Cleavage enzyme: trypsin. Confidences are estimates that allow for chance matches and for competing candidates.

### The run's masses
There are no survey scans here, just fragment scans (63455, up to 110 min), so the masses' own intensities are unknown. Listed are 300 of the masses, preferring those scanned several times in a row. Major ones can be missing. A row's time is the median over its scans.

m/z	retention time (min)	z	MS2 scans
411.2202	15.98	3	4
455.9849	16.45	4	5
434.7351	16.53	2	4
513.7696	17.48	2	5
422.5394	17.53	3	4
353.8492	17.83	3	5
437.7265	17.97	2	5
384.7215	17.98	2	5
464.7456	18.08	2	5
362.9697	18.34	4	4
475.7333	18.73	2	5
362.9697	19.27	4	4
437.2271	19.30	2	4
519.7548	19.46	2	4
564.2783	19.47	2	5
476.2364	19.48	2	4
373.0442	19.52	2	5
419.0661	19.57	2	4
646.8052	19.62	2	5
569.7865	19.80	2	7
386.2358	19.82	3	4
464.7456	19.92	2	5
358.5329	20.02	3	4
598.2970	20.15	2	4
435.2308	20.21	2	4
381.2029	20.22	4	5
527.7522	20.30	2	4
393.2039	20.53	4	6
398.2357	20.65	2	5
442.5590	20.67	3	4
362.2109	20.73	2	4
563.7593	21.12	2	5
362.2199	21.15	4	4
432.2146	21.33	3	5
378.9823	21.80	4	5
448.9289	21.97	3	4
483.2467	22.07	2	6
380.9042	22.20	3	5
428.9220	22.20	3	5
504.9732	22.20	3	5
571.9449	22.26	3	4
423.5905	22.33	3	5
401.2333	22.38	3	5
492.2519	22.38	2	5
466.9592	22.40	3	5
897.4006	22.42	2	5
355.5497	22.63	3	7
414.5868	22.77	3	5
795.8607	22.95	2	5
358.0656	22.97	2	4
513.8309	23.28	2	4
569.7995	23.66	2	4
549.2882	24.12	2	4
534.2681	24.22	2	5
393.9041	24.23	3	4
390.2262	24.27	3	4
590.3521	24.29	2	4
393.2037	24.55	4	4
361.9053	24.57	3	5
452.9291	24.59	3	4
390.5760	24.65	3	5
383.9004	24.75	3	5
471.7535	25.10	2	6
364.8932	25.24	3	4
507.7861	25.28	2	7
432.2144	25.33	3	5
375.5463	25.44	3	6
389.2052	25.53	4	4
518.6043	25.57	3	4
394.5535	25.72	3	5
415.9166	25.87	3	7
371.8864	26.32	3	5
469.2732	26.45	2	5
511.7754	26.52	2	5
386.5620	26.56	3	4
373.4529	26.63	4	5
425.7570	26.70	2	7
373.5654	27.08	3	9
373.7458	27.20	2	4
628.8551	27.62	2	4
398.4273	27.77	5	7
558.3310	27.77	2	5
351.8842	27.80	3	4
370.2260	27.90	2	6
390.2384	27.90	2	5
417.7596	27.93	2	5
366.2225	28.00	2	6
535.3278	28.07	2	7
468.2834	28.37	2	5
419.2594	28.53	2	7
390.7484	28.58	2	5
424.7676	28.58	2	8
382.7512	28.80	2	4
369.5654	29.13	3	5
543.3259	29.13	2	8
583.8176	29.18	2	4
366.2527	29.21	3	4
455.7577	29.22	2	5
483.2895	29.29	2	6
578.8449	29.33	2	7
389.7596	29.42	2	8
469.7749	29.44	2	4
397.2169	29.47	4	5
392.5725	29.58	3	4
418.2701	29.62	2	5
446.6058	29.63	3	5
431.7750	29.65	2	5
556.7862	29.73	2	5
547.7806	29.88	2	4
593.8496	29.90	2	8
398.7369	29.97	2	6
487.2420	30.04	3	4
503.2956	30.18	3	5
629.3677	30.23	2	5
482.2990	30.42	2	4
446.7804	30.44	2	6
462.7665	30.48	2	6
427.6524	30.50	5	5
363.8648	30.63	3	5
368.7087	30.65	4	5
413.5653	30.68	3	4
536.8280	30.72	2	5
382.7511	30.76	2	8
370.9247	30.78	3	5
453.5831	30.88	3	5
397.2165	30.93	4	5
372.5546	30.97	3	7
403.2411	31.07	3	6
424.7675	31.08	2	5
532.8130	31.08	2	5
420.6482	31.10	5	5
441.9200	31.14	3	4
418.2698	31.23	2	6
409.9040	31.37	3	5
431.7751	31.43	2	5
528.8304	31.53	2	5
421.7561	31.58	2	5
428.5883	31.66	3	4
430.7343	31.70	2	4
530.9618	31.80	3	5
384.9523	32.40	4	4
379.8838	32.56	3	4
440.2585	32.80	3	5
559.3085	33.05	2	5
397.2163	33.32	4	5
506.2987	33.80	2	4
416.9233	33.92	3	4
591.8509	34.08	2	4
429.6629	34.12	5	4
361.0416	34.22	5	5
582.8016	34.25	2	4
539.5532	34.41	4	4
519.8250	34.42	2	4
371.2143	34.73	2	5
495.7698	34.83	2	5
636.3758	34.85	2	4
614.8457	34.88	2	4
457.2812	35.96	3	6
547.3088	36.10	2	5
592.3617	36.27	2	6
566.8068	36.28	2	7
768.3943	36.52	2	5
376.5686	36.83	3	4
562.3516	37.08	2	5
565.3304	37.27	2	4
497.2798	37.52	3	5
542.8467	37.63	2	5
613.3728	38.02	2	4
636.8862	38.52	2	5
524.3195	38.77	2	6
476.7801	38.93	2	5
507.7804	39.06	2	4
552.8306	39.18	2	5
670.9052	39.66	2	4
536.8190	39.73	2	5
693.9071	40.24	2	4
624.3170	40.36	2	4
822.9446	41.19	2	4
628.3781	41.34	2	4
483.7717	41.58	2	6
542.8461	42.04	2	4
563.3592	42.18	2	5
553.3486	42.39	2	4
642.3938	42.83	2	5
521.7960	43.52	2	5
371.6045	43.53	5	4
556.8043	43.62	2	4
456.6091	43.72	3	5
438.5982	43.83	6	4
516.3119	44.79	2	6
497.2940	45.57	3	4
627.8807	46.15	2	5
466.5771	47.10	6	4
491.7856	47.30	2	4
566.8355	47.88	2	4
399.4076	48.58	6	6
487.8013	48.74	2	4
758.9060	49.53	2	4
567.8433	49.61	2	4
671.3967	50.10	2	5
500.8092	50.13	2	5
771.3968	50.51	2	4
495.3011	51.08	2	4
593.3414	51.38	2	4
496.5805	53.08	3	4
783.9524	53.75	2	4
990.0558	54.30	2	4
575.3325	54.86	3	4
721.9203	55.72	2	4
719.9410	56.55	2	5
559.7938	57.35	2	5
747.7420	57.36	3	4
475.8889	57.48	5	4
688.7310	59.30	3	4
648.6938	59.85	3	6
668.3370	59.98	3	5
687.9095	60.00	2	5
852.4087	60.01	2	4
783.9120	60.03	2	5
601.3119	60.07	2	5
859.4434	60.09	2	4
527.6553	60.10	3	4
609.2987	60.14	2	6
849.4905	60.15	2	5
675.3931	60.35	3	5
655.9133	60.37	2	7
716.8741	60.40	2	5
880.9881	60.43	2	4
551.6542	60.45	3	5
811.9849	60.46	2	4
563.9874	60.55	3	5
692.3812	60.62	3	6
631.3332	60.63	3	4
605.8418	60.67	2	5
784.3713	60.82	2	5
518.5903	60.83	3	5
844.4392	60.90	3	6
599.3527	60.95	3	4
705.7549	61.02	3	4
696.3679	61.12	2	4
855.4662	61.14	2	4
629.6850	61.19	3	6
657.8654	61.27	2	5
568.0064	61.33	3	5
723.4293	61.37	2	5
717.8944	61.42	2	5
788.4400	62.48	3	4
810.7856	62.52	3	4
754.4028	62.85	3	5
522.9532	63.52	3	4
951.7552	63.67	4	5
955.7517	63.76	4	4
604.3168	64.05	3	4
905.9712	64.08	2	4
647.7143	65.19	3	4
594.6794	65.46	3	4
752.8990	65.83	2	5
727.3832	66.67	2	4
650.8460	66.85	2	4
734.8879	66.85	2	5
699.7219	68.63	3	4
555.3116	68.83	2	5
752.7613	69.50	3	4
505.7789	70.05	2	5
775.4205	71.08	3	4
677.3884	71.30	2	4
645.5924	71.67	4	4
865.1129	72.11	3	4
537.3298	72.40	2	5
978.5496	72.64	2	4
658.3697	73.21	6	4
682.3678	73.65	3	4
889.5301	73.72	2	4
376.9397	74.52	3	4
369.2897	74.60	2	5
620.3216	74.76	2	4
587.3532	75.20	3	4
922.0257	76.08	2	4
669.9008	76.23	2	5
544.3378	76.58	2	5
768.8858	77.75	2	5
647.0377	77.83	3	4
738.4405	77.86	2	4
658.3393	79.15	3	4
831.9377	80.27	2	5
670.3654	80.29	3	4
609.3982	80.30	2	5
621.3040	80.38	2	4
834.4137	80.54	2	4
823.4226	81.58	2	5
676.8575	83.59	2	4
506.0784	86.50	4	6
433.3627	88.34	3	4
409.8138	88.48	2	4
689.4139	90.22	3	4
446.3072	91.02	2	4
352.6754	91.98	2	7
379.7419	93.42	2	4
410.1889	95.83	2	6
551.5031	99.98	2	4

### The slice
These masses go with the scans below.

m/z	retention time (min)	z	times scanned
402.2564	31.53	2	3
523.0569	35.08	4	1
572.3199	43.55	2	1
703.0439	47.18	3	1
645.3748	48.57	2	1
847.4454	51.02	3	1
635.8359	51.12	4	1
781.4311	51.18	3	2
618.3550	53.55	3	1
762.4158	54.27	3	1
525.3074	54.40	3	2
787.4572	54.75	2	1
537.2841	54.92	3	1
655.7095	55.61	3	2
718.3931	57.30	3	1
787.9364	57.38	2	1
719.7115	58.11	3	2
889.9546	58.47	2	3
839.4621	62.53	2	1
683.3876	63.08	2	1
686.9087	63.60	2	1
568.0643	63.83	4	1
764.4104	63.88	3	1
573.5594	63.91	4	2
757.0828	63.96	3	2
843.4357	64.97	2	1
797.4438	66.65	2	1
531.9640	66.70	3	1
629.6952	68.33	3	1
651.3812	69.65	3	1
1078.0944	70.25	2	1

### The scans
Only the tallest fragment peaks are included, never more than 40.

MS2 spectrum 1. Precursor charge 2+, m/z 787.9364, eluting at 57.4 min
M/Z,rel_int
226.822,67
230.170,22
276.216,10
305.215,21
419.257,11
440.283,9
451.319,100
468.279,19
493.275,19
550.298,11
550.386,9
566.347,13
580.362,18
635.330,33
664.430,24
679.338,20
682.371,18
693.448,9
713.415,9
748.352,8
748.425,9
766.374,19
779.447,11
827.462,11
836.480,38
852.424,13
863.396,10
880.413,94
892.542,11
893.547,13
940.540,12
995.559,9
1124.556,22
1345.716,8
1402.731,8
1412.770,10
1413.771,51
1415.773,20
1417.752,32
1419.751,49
Peak assignments: 451.319 is y1, 566.347 is y2, 713.415 is y3, 827.462 is y4, 940.540 is y5, 419.257 is b1, 635.330 is b3, 748.425 is b4, 1124.556 is b7, 305.215 is cleaved tag
Candidate: (tmtpro)-NTDINFDK(tmtpro)
How sure: very high

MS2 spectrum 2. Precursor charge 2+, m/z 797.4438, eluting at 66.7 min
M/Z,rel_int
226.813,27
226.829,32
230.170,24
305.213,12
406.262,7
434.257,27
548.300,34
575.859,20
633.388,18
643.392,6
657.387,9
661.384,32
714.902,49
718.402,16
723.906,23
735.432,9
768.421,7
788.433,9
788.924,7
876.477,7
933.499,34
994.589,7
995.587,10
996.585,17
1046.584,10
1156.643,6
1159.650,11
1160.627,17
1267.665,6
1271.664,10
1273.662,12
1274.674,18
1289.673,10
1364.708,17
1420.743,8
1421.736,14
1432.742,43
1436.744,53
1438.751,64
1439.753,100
Peak assignments: 876.477 is y4, 933.499 is y5, 1046.584 is y6, 1160.627 is y7, 434.257 is b1, 548.300 is b2, 661.384 is b3, 718.402 is b4, 575.859 is b5++, 657.387 is b6++, 714.902 is b7++, 406.262 is a1, 633.388 is a3, 788.433 is prec-H2O++, 788.924 is prec-NH3++, 768.421 is int(GK(tmtpro)YD), 305.213 is cleaved tag
Candidate: (tmtpro)-ENIGK(tmtpro)YDF
How sure: very high

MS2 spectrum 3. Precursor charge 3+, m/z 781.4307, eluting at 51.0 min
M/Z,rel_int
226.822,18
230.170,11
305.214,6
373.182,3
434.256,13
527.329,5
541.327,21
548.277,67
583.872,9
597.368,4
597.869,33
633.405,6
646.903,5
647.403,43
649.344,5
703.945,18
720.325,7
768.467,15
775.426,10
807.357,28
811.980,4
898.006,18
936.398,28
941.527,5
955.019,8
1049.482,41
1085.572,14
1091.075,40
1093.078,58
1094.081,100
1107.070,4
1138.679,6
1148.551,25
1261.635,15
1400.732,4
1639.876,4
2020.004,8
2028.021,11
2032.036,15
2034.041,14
Peak assignments: 548.277 is y5, 720.325 is y7, 807.357 is y8, 936.398 is y9, 1049.482 is y10, 1148.551 is y11, 1261.635 is y12, 955.019 is y15++, 434.256 is b1, 649.344 is b3, 541.327 is b4++, 597.869 is b5++, 647.403 is b6++, 703.945 is b7++, 768.467 is b8++, 811.980 is b9++, 898.006 is b11++, 941.527 is b12++, 373.182 is y3-NH3, 775.426 is prec-H2O+++, 305.214 is cleaved tag
Candidate: (tmtpro)-ETNK(tmtpro)LVIESGDSAQSR
How sure: very high

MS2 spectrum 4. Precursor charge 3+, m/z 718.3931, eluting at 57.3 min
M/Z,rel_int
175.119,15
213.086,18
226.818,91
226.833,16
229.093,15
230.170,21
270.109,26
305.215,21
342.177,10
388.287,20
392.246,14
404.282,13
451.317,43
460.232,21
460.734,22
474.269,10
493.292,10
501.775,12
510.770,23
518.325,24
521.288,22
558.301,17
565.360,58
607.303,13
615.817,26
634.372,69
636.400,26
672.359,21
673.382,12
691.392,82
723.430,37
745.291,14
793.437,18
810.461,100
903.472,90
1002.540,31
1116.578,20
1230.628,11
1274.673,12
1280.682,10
Peak assignments: 451.317 is y1, 565.360 is y2, 636.400 is y3, 723.430 is y4, 810.461 is y5, 392.246 is b1, 521.288 is b2, 634.372 is b3, 691.392 is b4, 903.472 is b6, 1002.540 is b7, 1116.578 is b8, 1230.628 is b9, 793.437 is y5-NH3, 673.382 is b4-H2O, 493.292 is a2, 213.086 is int(PD), 229.093 is int(NN), 270.109 is int(GPD), 342.177 is int(NNI), 305.215 is cleaved tag
Candidate: (tmtpro)-SELGPDVNNISSANK(tmtpro)
How sure: very high

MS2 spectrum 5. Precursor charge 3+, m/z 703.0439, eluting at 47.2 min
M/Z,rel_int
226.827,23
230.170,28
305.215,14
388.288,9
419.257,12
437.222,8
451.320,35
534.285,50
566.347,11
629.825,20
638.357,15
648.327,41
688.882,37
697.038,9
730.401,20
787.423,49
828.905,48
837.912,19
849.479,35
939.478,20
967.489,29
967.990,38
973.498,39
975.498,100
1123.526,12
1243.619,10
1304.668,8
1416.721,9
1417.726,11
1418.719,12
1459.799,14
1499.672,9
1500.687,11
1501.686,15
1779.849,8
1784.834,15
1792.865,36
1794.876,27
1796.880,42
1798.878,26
Peak assignments: 451.320 is y1, 566.347 is y2, 849.479 is y4, 1459.799 is y10, 730.401 is y10++, 787.423 is y11++, 419.257 is b1, 534.285 is b2, 648.327 is b3, 629.825 is b9++, 828.905 is b12++, 697.038 is prec-H2O+++, 305.215 is cleaved tag
Candidate: (tmtpro)-NDNPQAASRPWDK(tmtpro)
How sure: very high

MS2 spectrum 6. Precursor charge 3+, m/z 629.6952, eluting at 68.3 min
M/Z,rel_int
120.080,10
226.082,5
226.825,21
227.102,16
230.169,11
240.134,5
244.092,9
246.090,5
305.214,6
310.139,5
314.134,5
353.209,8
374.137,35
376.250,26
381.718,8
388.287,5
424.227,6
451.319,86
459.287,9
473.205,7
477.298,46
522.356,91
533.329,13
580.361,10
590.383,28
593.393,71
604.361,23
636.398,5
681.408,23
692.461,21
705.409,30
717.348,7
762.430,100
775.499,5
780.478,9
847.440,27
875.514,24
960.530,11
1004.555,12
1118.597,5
Peak assignments: 451.319 is y1, 580.361 is y2, 681.408 is y3, 780.478 is y4, 533.329 is b2, 604.361 is b3, 847.440 is b5, 960.530 is b6, 120.080 is imm F, 305.214 is cleaved tag
Candidate: (tmtpro)-EVAN(deam)QLFVTEK(tmtpro)
How sure: low
Runners-up: (tmtpro)-EVANQ(deam)LFVTEK(tmtpro) (low)
Positional isomers that this scan does not fully resolve.

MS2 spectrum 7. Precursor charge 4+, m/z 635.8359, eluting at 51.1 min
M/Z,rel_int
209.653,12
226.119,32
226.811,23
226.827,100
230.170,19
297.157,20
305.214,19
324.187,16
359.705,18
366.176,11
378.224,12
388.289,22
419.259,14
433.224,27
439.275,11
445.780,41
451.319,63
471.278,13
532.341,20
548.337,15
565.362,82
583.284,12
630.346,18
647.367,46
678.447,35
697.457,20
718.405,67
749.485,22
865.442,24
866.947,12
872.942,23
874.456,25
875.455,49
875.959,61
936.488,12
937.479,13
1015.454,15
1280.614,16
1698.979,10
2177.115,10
Peak assignments: 451.319 is y1, 565.362 is y2, 678.447 is y3, 749.485 is y4, 439.275 is y5++, 419.259 is b1, 532.341 is b2, 647.367 is b3, 718.405 is b4, 865.442 is b5, 1280.614 is b9, 548.337 is y2-NH3, 630.346 is b3-NH3, 226.119 is int(PQ), 297.157 is int(PQA), 583.284 is int(PQASQA), 305.214 is cleaved tag
Candidate: (tmtpro)-NIDAM(ox)AQSEPQASQAINK(tmtpro)
How sure: very high

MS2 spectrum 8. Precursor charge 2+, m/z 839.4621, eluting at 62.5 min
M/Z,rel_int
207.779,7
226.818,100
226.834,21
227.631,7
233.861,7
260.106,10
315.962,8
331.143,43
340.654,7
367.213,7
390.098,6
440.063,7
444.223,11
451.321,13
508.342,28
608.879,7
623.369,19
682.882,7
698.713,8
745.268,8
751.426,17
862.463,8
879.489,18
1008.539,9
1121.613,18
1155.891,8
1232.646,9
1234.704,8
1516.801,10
Peak assignments: 451.321 is y1, 508.342 is y2, 623.369 is y3, 751.426 is y4, 879.489 is y5, 1008.539 is y6, 1121.613 is y7, 1234.704 is y8, 260.106 is b2, 331.143 is b3, 444.223 is b4, 862.463 is y5-NH3
Candidate: MQALLLEQQDGK(tmtpro)
How sure: high
Runners-up: MQALILEQQDGK(tmtpro) (very low)
These differ only by I and L, which have the same mass.

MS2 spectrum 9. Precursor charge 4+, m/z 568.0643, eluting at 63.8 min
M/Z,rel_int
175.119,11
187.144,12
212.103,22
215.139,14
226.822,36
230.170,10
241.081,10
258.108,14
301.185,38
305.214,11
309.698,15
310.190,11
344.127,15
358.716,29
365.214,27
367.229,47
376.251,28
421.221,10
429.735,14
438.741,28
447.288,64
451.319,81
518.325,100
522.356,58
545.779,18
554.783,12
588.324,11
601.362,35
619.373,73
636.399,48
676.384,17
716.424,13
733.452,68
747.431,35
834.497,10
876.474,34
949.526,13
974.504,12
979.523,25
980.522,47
Peak assignments: 451.319 is y1, 522.356 is y2, 636.399 is y3, 733.452 is y4, 367.229 is y4++, 834.497 is y5, 949.526 is y6, 376.251 is b1, 447.288 is b2, 518.325 is b3, 619.373 is b4, 747.431 is b5, 876.474 is b6, 310.190 is y3-NH3++, 716.424 is y4-NH3, 358.716 is y4-NH3++, 601.362 is b4-H2O, 187.144 is int(TL-CO), 212.103 is int(PN), 215.139 is int(TL), 258.108 is int(QE), 305.214 is cleaved tag
Candidate: (tmtpro)-AAATQEMTLVDTPNAK(tmtpro)
How sure: very high

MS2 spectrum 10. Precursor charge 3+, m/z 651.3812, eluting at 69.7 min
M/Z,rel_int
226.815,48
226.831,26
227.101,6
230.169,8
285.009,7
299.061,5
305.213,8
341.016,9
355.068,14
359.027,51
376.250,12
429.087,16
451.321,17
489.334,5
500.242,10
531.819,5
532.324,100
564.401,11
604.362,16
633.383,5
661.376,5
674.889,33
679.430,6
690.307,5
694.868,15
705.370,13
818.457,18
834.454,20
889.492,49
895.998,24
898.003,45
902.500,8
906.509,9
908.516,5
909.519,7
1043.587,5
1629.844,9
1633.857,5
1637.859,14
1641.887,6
Peak assignments: 451.321 is y1, 564.401 is y2, 679.430 is y3, 532.324 is y6++, 674.889 is y9++, 376.250 is b1, 489.334 is b2, 604.362 is b3, 661.376 is b4, 889.492 is b6, 694.868 is b10++, 633.383 is a4, 500.242 is int(DVRE), 305.213 is cleaved tag
Candidate: (tmtpro)-ALDGLDVREDLK(tmtpro)
How sure: very high

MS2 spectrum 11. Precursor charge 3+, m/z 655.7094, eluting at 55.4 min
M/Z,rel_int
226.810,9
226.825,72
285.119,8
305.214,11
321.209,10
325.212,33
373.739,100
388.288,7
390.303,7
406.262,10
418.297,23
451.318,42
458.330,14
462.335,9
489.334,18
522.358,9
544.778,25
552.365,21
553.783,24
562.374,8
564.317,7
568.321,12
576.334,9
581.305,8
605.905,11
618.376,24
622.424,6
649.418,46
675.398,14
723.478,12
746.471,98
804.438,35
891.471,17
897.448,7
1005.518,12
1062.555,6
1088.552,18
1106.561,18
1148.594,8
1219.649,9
Peak assignments: 451.318 is y1, 552.365 is y2, 649.418 is y3, 325.212 is y3++, 746.471 is y4, 373.739 is y4++, 418.297 is b1, 489.334 is b2, 618.376 is b3, 675.398 is b4, 804.438 is b5, 891.471 is b6, 1005.518 is b7, 1106.561 is b8, 1219.649 is b9, 1088.552 is b8-H2O, 390.303 is a1, 305.214 is cleaved tag
Candidate: (tmtpro)-IAEGESNTLPPTK(tmtpro)
How sure: very high

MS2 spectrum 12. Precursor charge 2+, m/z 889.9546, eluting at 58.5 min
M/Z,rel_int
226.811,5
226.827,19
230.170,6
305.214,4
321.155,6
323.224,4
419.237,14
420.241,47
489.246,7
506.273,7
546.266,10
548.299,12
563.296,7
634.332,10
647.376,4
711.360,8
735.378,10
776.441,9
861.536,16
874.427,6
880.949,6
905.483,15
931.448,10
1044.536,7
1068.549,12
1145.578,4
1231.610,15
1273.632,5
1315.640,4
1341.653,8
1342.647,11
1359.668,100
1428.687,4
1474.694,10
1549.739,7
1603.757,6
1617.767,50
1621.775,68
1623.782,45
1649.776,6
Peak assignments: 506.273 is y4, 563.296 is y5, 634.332 is y6, 735.378 is y7, 905.483 is y9, 1068.549 is y10, 1231.610 is y11, 1359.668 is y12, 420.241 is b1, 548.299 is b2, 711.360 is b3, 874.427 is b4, 931.448 is b5, 1044.536 is b6, 1145.578 is b7, 1273.632 is b9, 321.155 is y2-NH3, 489.246 is y4-NH3, 546.266 is y5-NH3, 1341.653 is y12-H2O, 1342.647 is y12-NH3, 880.949 is prec-H2O++, 305.214 is cleaved tag
Candidate: (tmtpro)-N(deam)QYYGITAGPAYR
How sure: very high

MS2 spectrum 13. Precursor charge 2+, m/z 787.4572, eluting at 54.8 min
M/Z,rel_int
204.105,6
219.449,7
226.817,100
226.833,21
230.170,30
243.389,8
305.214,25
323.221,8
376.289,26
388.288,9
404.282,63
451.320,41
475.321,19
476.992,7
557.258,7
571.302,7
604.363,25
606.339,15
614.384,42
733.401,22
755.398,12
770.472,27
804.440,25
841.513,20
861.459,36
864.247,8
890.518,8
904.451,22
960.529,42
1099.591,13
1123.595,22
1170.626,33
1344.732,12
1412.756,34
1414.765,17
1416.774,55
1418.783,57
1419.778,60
Peak assignments: 451.320 is y1, 614.384 is y2, 770.472 is y4, 841.513 is y5, 1099.591 is y7, 1170.626 is y8, 404.282 is b1, 475.321 is b2, 604.363 is b3, 733.401 is b4, 804.440 is b5, 861.459 is b6, 960.529 is b7, 1123.595 is b8, 376.289 is a1, 305.214 is cleaved tag
Candidate: (tmtpro)-VAEEAGVYK(tmtpro)
How sure: very high

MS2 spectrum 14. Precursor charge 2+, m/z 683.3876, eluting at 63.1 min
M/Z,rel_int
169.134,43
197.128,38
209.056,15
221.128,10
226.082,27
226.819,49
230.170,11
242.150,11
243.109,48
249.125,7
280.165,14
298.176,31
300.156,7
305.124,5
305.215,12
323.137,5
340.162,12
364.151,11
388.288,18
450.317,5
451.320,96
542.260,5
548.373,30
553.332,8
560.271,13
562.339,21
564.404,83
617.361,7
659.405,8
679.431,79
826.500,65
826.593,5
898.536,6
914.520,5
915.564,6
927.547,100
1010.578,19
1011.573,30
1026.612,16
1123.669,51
Peak assignments: 451.320 is y1, 564.404 is y2, 679.431 is y3, 826.500 is y4, 927.547 is y5, 1026.612 is y6, 1123.669 is y7, 562.339 is y7++, 243.109 is b2, 340.162 is b3, 553.332 is y7-H2O++, 617.361 is y8-H2O++, 226.082 is b2-NH3, 323.137 is b3-NH3, 169.134 is int(PV-CO), 197.128 is int(PV), 221.128 is int(TF-CO), 249.125 is int(TF), 280.165 is int(PVT-H2O), 298.176 is int(PVT), 364.151 is int(TFD), 560.271 is int(PVTFD), 305.215 is cleaved tag
Candidate: NQPVTFDLK(tmtpro)
How sure: very high

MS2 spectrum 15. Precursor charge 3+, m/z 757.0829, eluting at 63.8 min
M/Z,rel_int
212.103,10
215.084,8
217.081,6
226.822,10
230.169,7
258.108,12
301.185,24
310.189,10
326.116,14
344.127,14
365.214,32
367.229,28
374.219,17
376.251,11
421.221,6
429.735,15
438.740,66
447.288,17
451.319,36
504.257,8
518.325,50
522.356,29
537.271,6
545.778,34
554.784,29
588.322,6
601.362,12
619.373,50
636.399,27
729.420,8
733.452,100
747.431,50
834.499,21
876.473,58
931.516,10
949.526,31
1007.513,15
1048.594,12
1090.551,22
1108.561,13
Same neutral mass as scan 9, in a different charge state and at about the same time. Recurring here: that scan's b6, y1, y2, y3, y4, y4++, y5 and y6.
Peak assignments: 451.319 is y1, 522.356 is y2, 636.399 is y3, 733.452 is y4, 367.229 is y4++, 834.499 is y5, 949.526 is y6, 1048.594 is y7, 376.251 is b1, 447.288 is b2, 518.325 is b3, 619.373 is b4, 747.431 is b5, 876.473 is b6, 1007.513 is b7, 1108.561 is b8, 310.189 is y3-NH3++, 931.516 is y6-H2O, 601.362 is b4-H2O, 729.420 is b5-H2O, 1090.551 is b8-H2O, 212.103 is int(PN), 217.081 is int(DT), 258.108 is int(QE)
Candidate: (tmtpro)-AAATQEMTLVDTPNAK(tmtpro)
How sure: very high

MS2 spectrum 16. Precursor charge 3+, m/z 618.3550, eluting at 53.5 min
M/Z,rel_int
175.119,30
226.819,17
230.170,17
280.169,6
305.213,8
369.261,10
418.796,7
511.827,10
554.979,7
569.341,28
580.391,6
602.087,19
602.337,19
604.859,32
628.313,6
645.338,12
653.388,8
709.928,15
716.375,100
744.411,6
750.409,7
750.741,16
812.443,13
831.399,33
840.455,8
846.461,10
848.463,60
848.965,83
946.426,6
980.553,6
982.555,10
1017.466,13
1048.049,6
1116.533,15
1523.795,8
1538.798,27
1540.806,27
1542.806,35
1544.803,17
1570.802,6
Peak assignments: 175.119 is y1, 645.338 is y5, 716.375 is y6, 831.399 is y7, 946.426 is y8, 1017.466 is y9, 1116.533 is y10, 369.261 is b1++, 418.796 is b2++, 511.827 is b4++, 569.341 is b5++, 604.859 is b6++, 653.388 is b7++, 709.928 is b8++, 628.313 is y5-NH3, 305.213 is cleaved tag
Candidate: (tmtpro)-K(tmtpro)VADDAPLMER
How sure: very high

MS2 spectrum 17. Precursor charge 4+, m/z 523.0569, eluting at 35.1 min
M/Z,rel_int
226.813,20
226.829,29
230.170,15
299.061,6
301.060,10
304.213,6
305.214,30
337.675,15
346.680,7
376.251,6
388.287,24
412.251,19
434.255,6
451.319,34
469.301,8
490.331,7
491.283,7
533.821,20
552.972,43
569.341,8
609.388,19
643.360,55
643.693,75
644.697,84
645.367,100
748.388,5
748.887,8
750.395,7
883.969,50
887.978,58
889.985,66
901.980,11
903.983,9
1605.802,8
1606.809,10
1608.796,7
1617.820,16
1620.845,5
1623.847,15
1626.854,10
Peak assignments: 451.319 is y1, 304.213 is y2++, 412.251 is y4++, 376.251 is b1, 469.301 is b3++, 533.821 is b4++, 569.341 is b5++, 305.214 is cleaved tag
Candidate: (tmtpro)-AK(tmtpro)EEAESERK(tmtpro)
How sure: high

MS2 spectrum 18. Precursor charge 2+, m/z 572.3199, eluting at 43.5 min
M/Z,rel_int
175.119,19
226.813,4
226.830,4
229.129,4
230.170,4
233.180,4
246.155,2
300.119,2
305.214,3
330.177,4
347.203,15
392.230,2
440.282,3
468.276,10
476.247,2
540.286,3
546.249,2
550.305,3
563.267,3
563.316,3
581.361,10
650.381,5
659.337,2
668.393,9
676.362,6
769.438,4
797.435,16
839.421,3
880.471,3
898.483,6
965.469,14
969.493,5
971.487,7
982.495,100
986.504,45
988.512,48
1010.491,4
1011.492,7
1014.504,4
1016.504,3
Peak assignments: 175.119 is y1, 246.155 is y2, 347.203 is y3, 476.247 is y4, 676.362 is y6, 468.276 is b1, 581.361 is b2, 668.393 is b3, 797.435 is b4, 898.483 is b5, 229.129 is y2-NH3, 330.177 is y3-NH3, 546.249 is y5-NH3, 659.337 is y6-NH3, 650.381 is b3-H2O, 880.471 is b5-H2O, 440.282 is a1, 769.438 is a4, 563.316 is prec-H2O++, 305.214 is cleaved tag
Candidate: (tmtpro)-YLSETAR
How sure: very high

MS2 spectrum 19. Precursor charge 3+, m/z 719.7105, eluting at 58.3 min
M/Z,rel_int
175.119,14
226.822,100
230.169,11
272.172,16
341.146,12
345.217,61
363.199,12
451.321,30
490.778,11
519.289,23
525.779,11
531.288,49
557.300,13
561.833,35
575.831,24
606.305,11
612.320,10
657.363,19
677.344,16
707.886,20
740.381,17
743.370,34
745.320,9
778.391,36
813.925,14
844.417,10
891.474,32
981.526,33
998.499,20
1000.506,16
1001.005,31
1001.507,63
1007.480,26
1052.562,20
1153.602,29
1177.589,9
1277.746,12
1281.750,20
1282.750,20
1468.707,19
Peak assignments: 175.119 is y1, 531.288 is y4, 743.370 is y6, 844.417 is y7, 1007.480 is y8, 1177.589 is y10, 1468.707 is y12, 345.217 is b3++, 490.778 is b5++, 519.289 is b6++, 575.831 is b7++, 657.363 is b8++, 707.886 is b9++, 813.925 is b11++, 341.146 is int(PDQ)
Candidate: (tmtpro)-RLDYQGIYTPDQVER
How sure: very high

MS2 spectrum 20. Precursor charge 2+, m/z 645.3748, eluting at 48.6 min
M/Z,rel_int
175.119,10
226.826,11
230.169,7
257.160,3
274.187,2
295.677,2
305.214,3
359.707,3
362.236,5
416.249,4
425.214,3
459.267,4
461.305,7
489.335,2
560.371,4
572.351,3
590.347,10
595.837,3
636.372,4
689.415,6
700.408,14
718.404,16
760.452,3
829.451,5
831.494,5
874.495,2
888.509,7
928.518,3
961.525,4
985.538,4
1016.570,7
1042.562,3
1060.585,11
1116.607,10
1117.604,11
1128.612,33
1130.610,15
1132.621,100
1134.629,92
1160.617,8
Peak assignments: 175.119 is y1, 274.187 is y2, 459.267 is y4, 572.351 is y5, 700.408 is y6, 829.451 is y7, 928.518 is y8, 362.236 is b1, 461.305 is b2, 590.347 is b3, 718.404 is b4, 831.494 is b5, 888.509 is b6, 1016.570 is b7, 257.160 is y2-NH3, 636.372 is prec-H2O++, 305.214 is cleaved tag
Candidate: (tmtpro)-GVEQLGQVR
How sure: high

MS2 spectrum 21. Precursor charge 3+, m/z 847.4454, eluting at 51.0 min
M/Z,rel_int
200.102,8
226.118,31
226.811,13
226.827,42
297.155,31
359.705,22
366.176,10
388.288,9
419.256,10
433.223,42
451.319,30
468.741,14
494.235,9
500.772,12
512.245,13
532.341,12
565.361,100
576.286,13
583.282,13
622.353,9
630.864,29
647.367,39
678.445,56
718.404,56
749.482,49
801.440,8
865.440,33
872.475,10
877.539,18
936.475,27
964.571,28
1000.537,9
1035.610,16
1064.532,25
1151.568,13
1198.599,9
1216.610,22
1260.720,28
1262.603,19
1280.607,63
The same neutral mass as scan 7, in a different charge state and at about the same time. Recurring here: that scan's b3, b4, b5, b9, y1, y2, y3 and y4.
Peak assignments: 451.319 is y1, 565.361 is y2, 678.445 is y3, 749.482 is y4, 877.539 is y5, 964.571 is y6, 1035.610 is y7, 1260.720 is y9, 630.864 is y9++, 419.256 is b1, 532.341 is b2, 647.367 is b3, 718.404 is b4, 865.440 is b5, 936.475 is b6, 1064.532 is b7, 1151.568 is b8, 1280.607 is b9, 622.353 is y9-NH3++, 801.440 is b5-CH4SO, 872.475 is b6-CH4SO, 1000.537 is b7-CH4SO, 1216.610 is b9-CH4SO, 1262.603 is b9-H2O, 200.102 is int(AQ), 226.118 is int(PQ), 297.155 is int(PQA), 512.245 is int(PQASQ), 583.282 is int(PQASQA)
Candidate: (tmtpro)-NIDAM(ox)AQSEPQASQAINK(tmtpro)
How sure: very high

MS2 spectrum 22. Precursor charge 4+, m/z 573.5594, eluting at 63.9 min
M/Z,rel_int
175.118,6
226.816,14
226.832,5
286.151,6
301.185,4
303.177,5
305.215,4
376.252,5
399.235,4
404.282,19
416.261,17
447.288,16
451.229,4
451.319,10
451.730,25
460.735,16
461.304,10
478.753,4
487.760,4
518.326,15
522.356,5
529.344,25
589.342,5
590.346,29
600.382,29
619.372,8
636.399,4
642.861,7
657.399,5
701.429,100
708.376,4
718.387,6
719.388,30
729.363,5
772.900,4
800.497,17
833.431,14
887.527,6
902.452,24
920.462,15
Peak assignments: 451.319 is y1, 522.356 is y2, 636.399 is y3, 642.861 is y9++, 708.376 is y10++, 772.900 is y11++, 376.252 is b1, 447.288 is b2, 518.326 is b3, 619.372 is b4, 305.215 is cleaved tag
Candidate: (tmtpro)-AAATQEMTLVDTPNAK(tmtpro) plus a sodium ion in place of a proton (+21.982 Da), site not determined
How sure: low

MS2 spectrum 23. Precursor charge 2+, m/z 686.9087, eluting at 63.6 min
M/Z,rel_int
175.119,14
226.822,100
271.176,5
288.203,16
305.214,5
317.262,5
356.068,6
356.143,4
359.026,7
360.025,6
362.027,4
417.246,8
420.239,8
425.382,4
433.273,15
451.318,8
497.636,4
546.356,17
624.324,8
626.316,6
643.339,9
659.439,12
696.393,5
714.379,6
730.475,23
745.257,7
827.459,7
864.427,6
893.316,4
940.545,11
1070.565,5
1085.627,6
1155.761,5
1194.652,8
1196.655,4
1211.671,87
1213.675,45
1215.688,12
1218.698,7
Peak assignments: 175.119 is y1, 288.203 is y2, 417.246 is y3, 643.339 is y5, 714.379 is y6, 827.459 is y7, 940.545 is y8, 433.273 is b1, 546.356 is b2, 659.439 is b3, 730.475 is b4, 271.176 is y2-NH3, 626.316 is y5-NH3, 356.143 is int(PEE), 305.214 is cleaved tag
Candidate: (tmtpro)-QLIAPEELR
How sure: very high

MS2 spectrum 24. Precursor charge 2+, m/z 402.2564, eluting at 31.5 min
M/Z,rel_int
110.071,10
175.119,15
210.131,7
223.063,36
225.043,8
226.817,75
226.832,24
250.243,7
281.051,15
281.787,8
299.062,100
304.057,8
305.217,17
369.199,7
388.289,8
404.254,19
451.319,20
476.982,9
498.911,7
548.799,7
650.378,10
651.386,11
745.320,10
Peak assignments: -
Candidate: no confident match

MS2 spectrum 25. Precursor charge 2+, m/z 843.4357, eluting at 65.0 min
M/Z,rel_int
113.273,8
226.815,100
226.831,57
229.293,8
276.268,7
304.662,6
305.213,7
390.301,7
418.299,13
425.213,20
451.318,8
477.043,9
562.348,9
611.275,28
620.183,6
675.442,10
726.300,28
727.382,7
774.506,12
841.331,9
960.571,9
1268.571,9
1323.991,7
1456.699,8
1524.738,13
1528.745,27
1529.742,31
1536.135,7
Peak assignments: 425.213 is y3, 611.275 is y5, 726.300 is y6, 841.331 is y7, 1268.571 is y12, 418.299 is b1, 562.348 is b3, 675.442 is b4, 774.506 is b5, 960.571 is b7, 390.301 is a1, 305.213 is cleaved tag
Candidate: (tmtpro)-IGSLVAN(deam)DADSYR
How sure: very high

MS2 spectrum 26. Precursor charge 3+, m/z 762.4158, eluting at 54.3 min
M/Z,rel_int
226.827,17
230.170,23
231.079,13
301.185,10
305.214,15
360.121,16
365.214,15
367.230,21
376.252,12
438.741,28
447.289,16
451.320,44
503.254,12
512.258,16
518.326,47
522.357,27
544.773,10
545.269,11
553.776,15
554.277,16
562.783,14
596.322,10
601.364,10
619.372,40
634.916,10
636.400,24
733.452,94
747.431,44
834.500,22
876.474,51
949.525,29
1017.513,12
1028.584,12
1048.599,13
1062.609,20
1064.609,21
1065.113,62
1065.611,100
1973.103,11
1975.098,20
Compared with scan 9, the neutral mass is about 16.00 Da heavier. Shared peaks include scan 9's b6, y1, y2, y3, y4, y4++, y5 and y6.
Peak assignments: 451.320 is y1, 522.357 is y2, 636.400 is y3, 733.452 is y4, 367.230 is y4++, 834.500 is y5, 949.525 is y6, 1048.599 is y7, 376.252 is b1, 447.289 is b2, 518.326 is b3, 619.372 is b4, 747.431 is b5, 876.474 is b6, 601.364 is b4-H2O, 305.214 is cleaved tag
Candidate: (tmtpro)-AAATQEM(ox)TLVDTPNAK(tmtpro)
How sure: very high

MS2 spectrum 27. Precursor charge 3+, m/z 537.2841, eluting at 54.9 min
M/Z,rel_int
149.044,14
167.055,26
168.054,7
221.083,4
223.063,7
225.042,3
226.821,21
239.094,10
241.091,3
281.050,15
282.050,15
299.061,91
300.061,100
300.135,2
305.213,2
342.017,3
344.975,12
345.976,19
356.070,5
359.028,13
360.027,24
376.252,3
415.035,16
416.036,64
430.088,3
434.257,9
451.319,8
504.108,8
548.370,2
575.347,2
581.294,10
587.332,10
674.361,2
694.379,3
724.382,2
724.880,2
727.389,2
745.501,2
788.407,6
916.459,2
Peak assignments: 587.332 is y5, 674.361 is y6, 788.407 is y7, 916.459 is y8, 434.257 is b1, 581.294 is b2, 694.379 is b3, 305.213 is cleaved tag
Candidate: (tmtpro)-EM(ox)LQNSPMALR
How sure: high

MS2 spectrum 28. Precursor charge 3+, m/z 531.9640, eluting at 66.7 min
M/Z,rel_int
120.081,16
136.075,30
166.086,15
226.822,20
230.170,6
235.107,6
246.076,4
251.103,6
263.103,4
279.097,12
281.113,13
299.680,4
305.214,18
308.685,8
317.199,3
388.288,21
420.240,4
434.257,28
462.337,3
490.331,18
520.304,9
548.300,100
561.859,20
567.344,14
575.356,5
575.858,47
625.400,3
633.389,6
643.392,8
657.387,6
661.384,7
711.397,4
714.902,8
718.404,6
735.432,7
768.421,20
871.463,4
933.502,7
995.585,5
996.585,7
Same neutral mass as scan 2, in a different charge state and at about the same time. Shared peaks include that scan's b1, b2, b3, b4, b5++, b6++, b7++ and y5.
Peak assignments: 166.086 is y1, 281.113 is y2, 933.502 is y5, 434.257 is b1, 548.300 is b2, 661.384 is b3, 718.404 is b4, 575.858 is b5++, 657.387 is b6++, 714.902 is b7++, 263.103 is y2-H2O, 567.344 is b5-NH3++, 520.304 is a2, 633.389 is a3, 251.103 is int(YD-CO), 279.097 is int(YD), 462.337 is int(GK(tmtpro)-CO), 490.331 is int(GK(tmtpro)), 711.397 is int(K(tmtpro)YD), 768.421 is int(GK(tmtpro)YD), 120.081 is imm F, 136.075 is imm Y, 305.214 is cleaved tag
Candidate: (tmtpro)-ENIGK(tmtpro)YDF
How sure: very high

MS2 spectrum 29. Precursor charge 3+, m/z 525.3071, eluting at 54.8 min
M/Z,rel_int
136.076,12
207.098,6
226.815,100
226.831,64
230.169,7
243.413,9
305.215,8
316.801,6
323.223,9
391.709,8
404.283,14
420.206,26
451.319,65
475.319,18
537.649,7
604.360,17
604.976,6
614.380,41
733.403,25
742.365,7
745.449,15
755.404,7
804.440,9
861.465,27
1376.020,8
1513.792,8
The same neutral mass as scan 13, in a different charge state and at about the same time. Recurring here: that scan's b1, b2, b3, b4, b5, b6, y1 and y2.
Peak assignments: 451.319 is y1, 614.380 is y2, 404.283 is b1, 475.319 is b2, 604.360 is b3, 733.403 is b4, 804.440 is b5, 861.465 is b6, 136.076 is imm Y, 305.215 is cleaved tag
Candidate: (tmtpro)-VAEEAGVYK(tmtpro)
How sure: very high

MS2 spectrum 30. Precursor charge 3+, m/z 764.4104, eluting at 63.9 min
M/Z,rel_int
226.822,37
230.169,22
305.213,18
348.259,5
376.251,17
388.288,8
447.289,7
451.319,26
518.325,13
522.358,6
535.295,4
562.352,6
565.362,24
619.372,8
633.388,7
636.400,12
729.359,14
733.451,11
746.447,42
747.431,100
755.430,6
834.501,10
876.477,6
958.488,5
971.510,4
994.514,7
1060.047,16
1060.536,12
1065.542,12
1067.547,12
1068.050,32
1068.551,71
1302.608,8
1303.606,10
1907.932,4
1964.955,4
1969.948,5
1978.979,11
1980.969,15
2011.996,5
Relative to scan 9, the neutral mass is about 21.98 Da heavier. Recurring here: scan 9's b4, b5, b6, y1, y2, y3, y4 and y5. Shifted by that mass: scan 9's y6 to 971.510.
Peak assignments: 451.319 is y1, 522.358 is y2, 636.400 is y3, 733.451 is y4, 834.501 is y5, 971.510 is y6, 958.488 is y15++, 376.251 is b1, 447.289 is b2, 518.325 is b3, 619.372 is b4, 747.431 is b5, 876.477 is b6, 348.259 is a1, 305.213 is cleaved tag
Candidate: (tmtpro)-AAATQEMTLVDTPNAK(tmtpro), carrying a sodium ion in place of a proton (+21.982 Da) at an undetermined site
How sure: high

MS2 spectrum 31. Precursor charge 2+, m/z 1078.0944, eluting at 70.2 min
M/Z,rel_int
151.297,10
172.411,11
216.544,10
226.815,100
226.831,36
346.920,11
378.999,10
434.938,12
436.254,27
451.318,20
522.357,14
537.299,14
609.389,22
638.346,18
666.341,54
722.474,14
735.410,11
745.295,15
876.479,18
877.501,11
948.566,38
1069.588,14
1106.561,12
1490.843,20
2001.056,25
Peak assignments: 451.318 is y1, 522.357 is y2, 609.389 is y3, 722.474 is y4, 948.566 is y6, 436.254 is b1, 537.299 is b2, 666.341 is b3, 876.479 is b5, 1106.561 is b7, 638.346 is a3, 1069.588 is prec-NH3++
Candidate: (tmtpro)-MTEPLTETPELSAK(tmtpro)
How sure: very high

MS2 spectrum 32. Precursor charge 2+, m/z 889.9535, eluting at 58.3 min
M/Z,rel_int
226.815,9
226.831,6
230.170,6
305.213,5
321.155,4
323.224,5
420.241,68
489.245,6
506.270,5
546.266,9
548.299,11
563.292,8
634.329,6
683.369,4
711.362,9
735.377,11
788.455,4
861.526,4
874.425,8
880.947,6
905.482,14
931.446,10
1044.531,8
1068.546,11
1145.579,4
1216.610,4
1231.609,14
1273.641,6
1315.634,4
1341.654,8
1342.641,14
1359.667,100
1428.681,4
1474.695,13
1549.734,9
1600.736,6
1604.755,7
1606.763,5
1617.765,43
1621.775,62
The same precursor as scan 12 and at about the same time. The peaks in common include that scan's y4, y5, y6, y7, y9, y10, y11 and y12.
Peak assignments: 506.270 is y4, 563.292 is y5, 634.329 is y6, 735.377 is y7, 905.482 is y9, 1068.546 is y10, 1231.609 is y11, 1359.667 is y12, 420.241 is b1, 548.299 is b2, 711.362 is b3, 874.425 is b4, 931.446 is b5, 1044.531 is b6, 1145.579 is b7, 1216.610 is b8, 1273.641 is b9, 321.155 is y2-NH3, 489.245 is y4-NH3, 546.266 is y5-NH3, 1341.654 is y12-H2O, 1342.641 is y12-NH3, 683.369 is a3, 880.947 is prec-H2O++, 305.213 is cleaved tag
Candidate: (tmtpro)-N(deam)QYYGITAGPAYR
How sure: very high

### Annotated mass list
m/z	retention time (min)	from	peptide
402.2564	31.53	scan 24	unlabelled
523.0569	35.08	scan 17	(tmtpro)-AK(tmtpro)EEAESERK(tmtpro)
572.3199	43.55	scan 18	(tmtpro)-YLSETAR
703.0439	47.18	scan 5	(tmtpro)-NDNPQAASRPWDK(tmtpro)
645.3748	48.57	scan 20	(tmtpro)-GVEQLGQVR
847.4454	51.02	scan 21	(tmtpro)-NIDAM(ox)AQSEPQASQAINK(tmtpro)
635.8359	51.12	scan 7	(tmtpro)-NIDAM(ox)AQSEPQASQAINK(tmtpro)
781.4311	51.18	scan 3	(tmtpro)-ETNK(tmtpro)LVIESGDSAQSR
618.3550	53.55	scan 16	(tmtpro)-K(tmtpro)VADDAPLMER
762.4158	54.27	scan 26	(tmtpro)-AAATQEM(ox)TLVDTPNAK(tmtpro)
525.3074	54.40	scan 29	(tmtpro)-VAEEAGVYK(tmtpro)
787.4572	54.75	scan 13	(tmtpro)-VAEEAGVYK(tmtpro)
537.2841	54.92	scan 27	(tmtpro)-EM(ox)LQNSPMALR
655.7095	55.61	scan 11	(tmtpro)-IAEGESNTLPPTK(tmtpro)
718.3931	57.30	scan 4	(tmtpro)-SELGPDVNNISSANK(tmtpro)
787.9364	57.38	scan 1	(tmtpro)-NTDINFDK(tmtpro)
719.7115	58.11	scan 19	(tmtpro)-RLDYQGIYTPDQVER
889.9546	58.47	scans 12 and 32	(tmtpro)-N(deam)QYYGITAGPAYR
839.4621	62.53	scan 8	MQALLLEQQDGK(tmtpro)
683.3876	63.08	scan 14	NQPVTFDLK(tmtpro)
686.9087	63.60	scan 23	(tmtpro)-QLIAPEELR
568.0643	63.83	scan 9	(tmtpro)-AAATQEMTLVDTPNAK(tmtpro)
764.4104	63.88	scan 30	(tmtpro)-AAATQEMTLVDTPNAK(tmtpro) plus a sodium ion in place of a proton (+21.982 Da), site not determined
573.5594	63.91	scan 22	(tmtpro)-AAATQEMTLVDTPNAK(tmtpro) with a sodium ion in place of a proton (+21.982 Da) (unlocalised) (only a guess)
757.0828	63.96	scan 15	(tmtpro)-AAATQEMTLVDTPNAK(tmtpro)
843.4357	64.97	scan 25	(tmtpro)-IGSLVAN(deam)DADSYR
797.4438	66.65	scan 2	(tmtpro)-ENIGK(tmtpro)YDF
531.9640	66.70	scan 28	(tmtpro)-ENIGK(tmtpro)YDF
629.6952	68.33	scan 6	(tmtpro)-EVAN(deam)QLFVTEK(tmtpro) (site uncertain)
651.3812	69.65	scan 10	(tmtpro)-ALDGLDVREDLK(tmtpro)
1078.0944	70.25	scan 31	(tmtpro)-MTEPLTETPELSAK(tmtpro)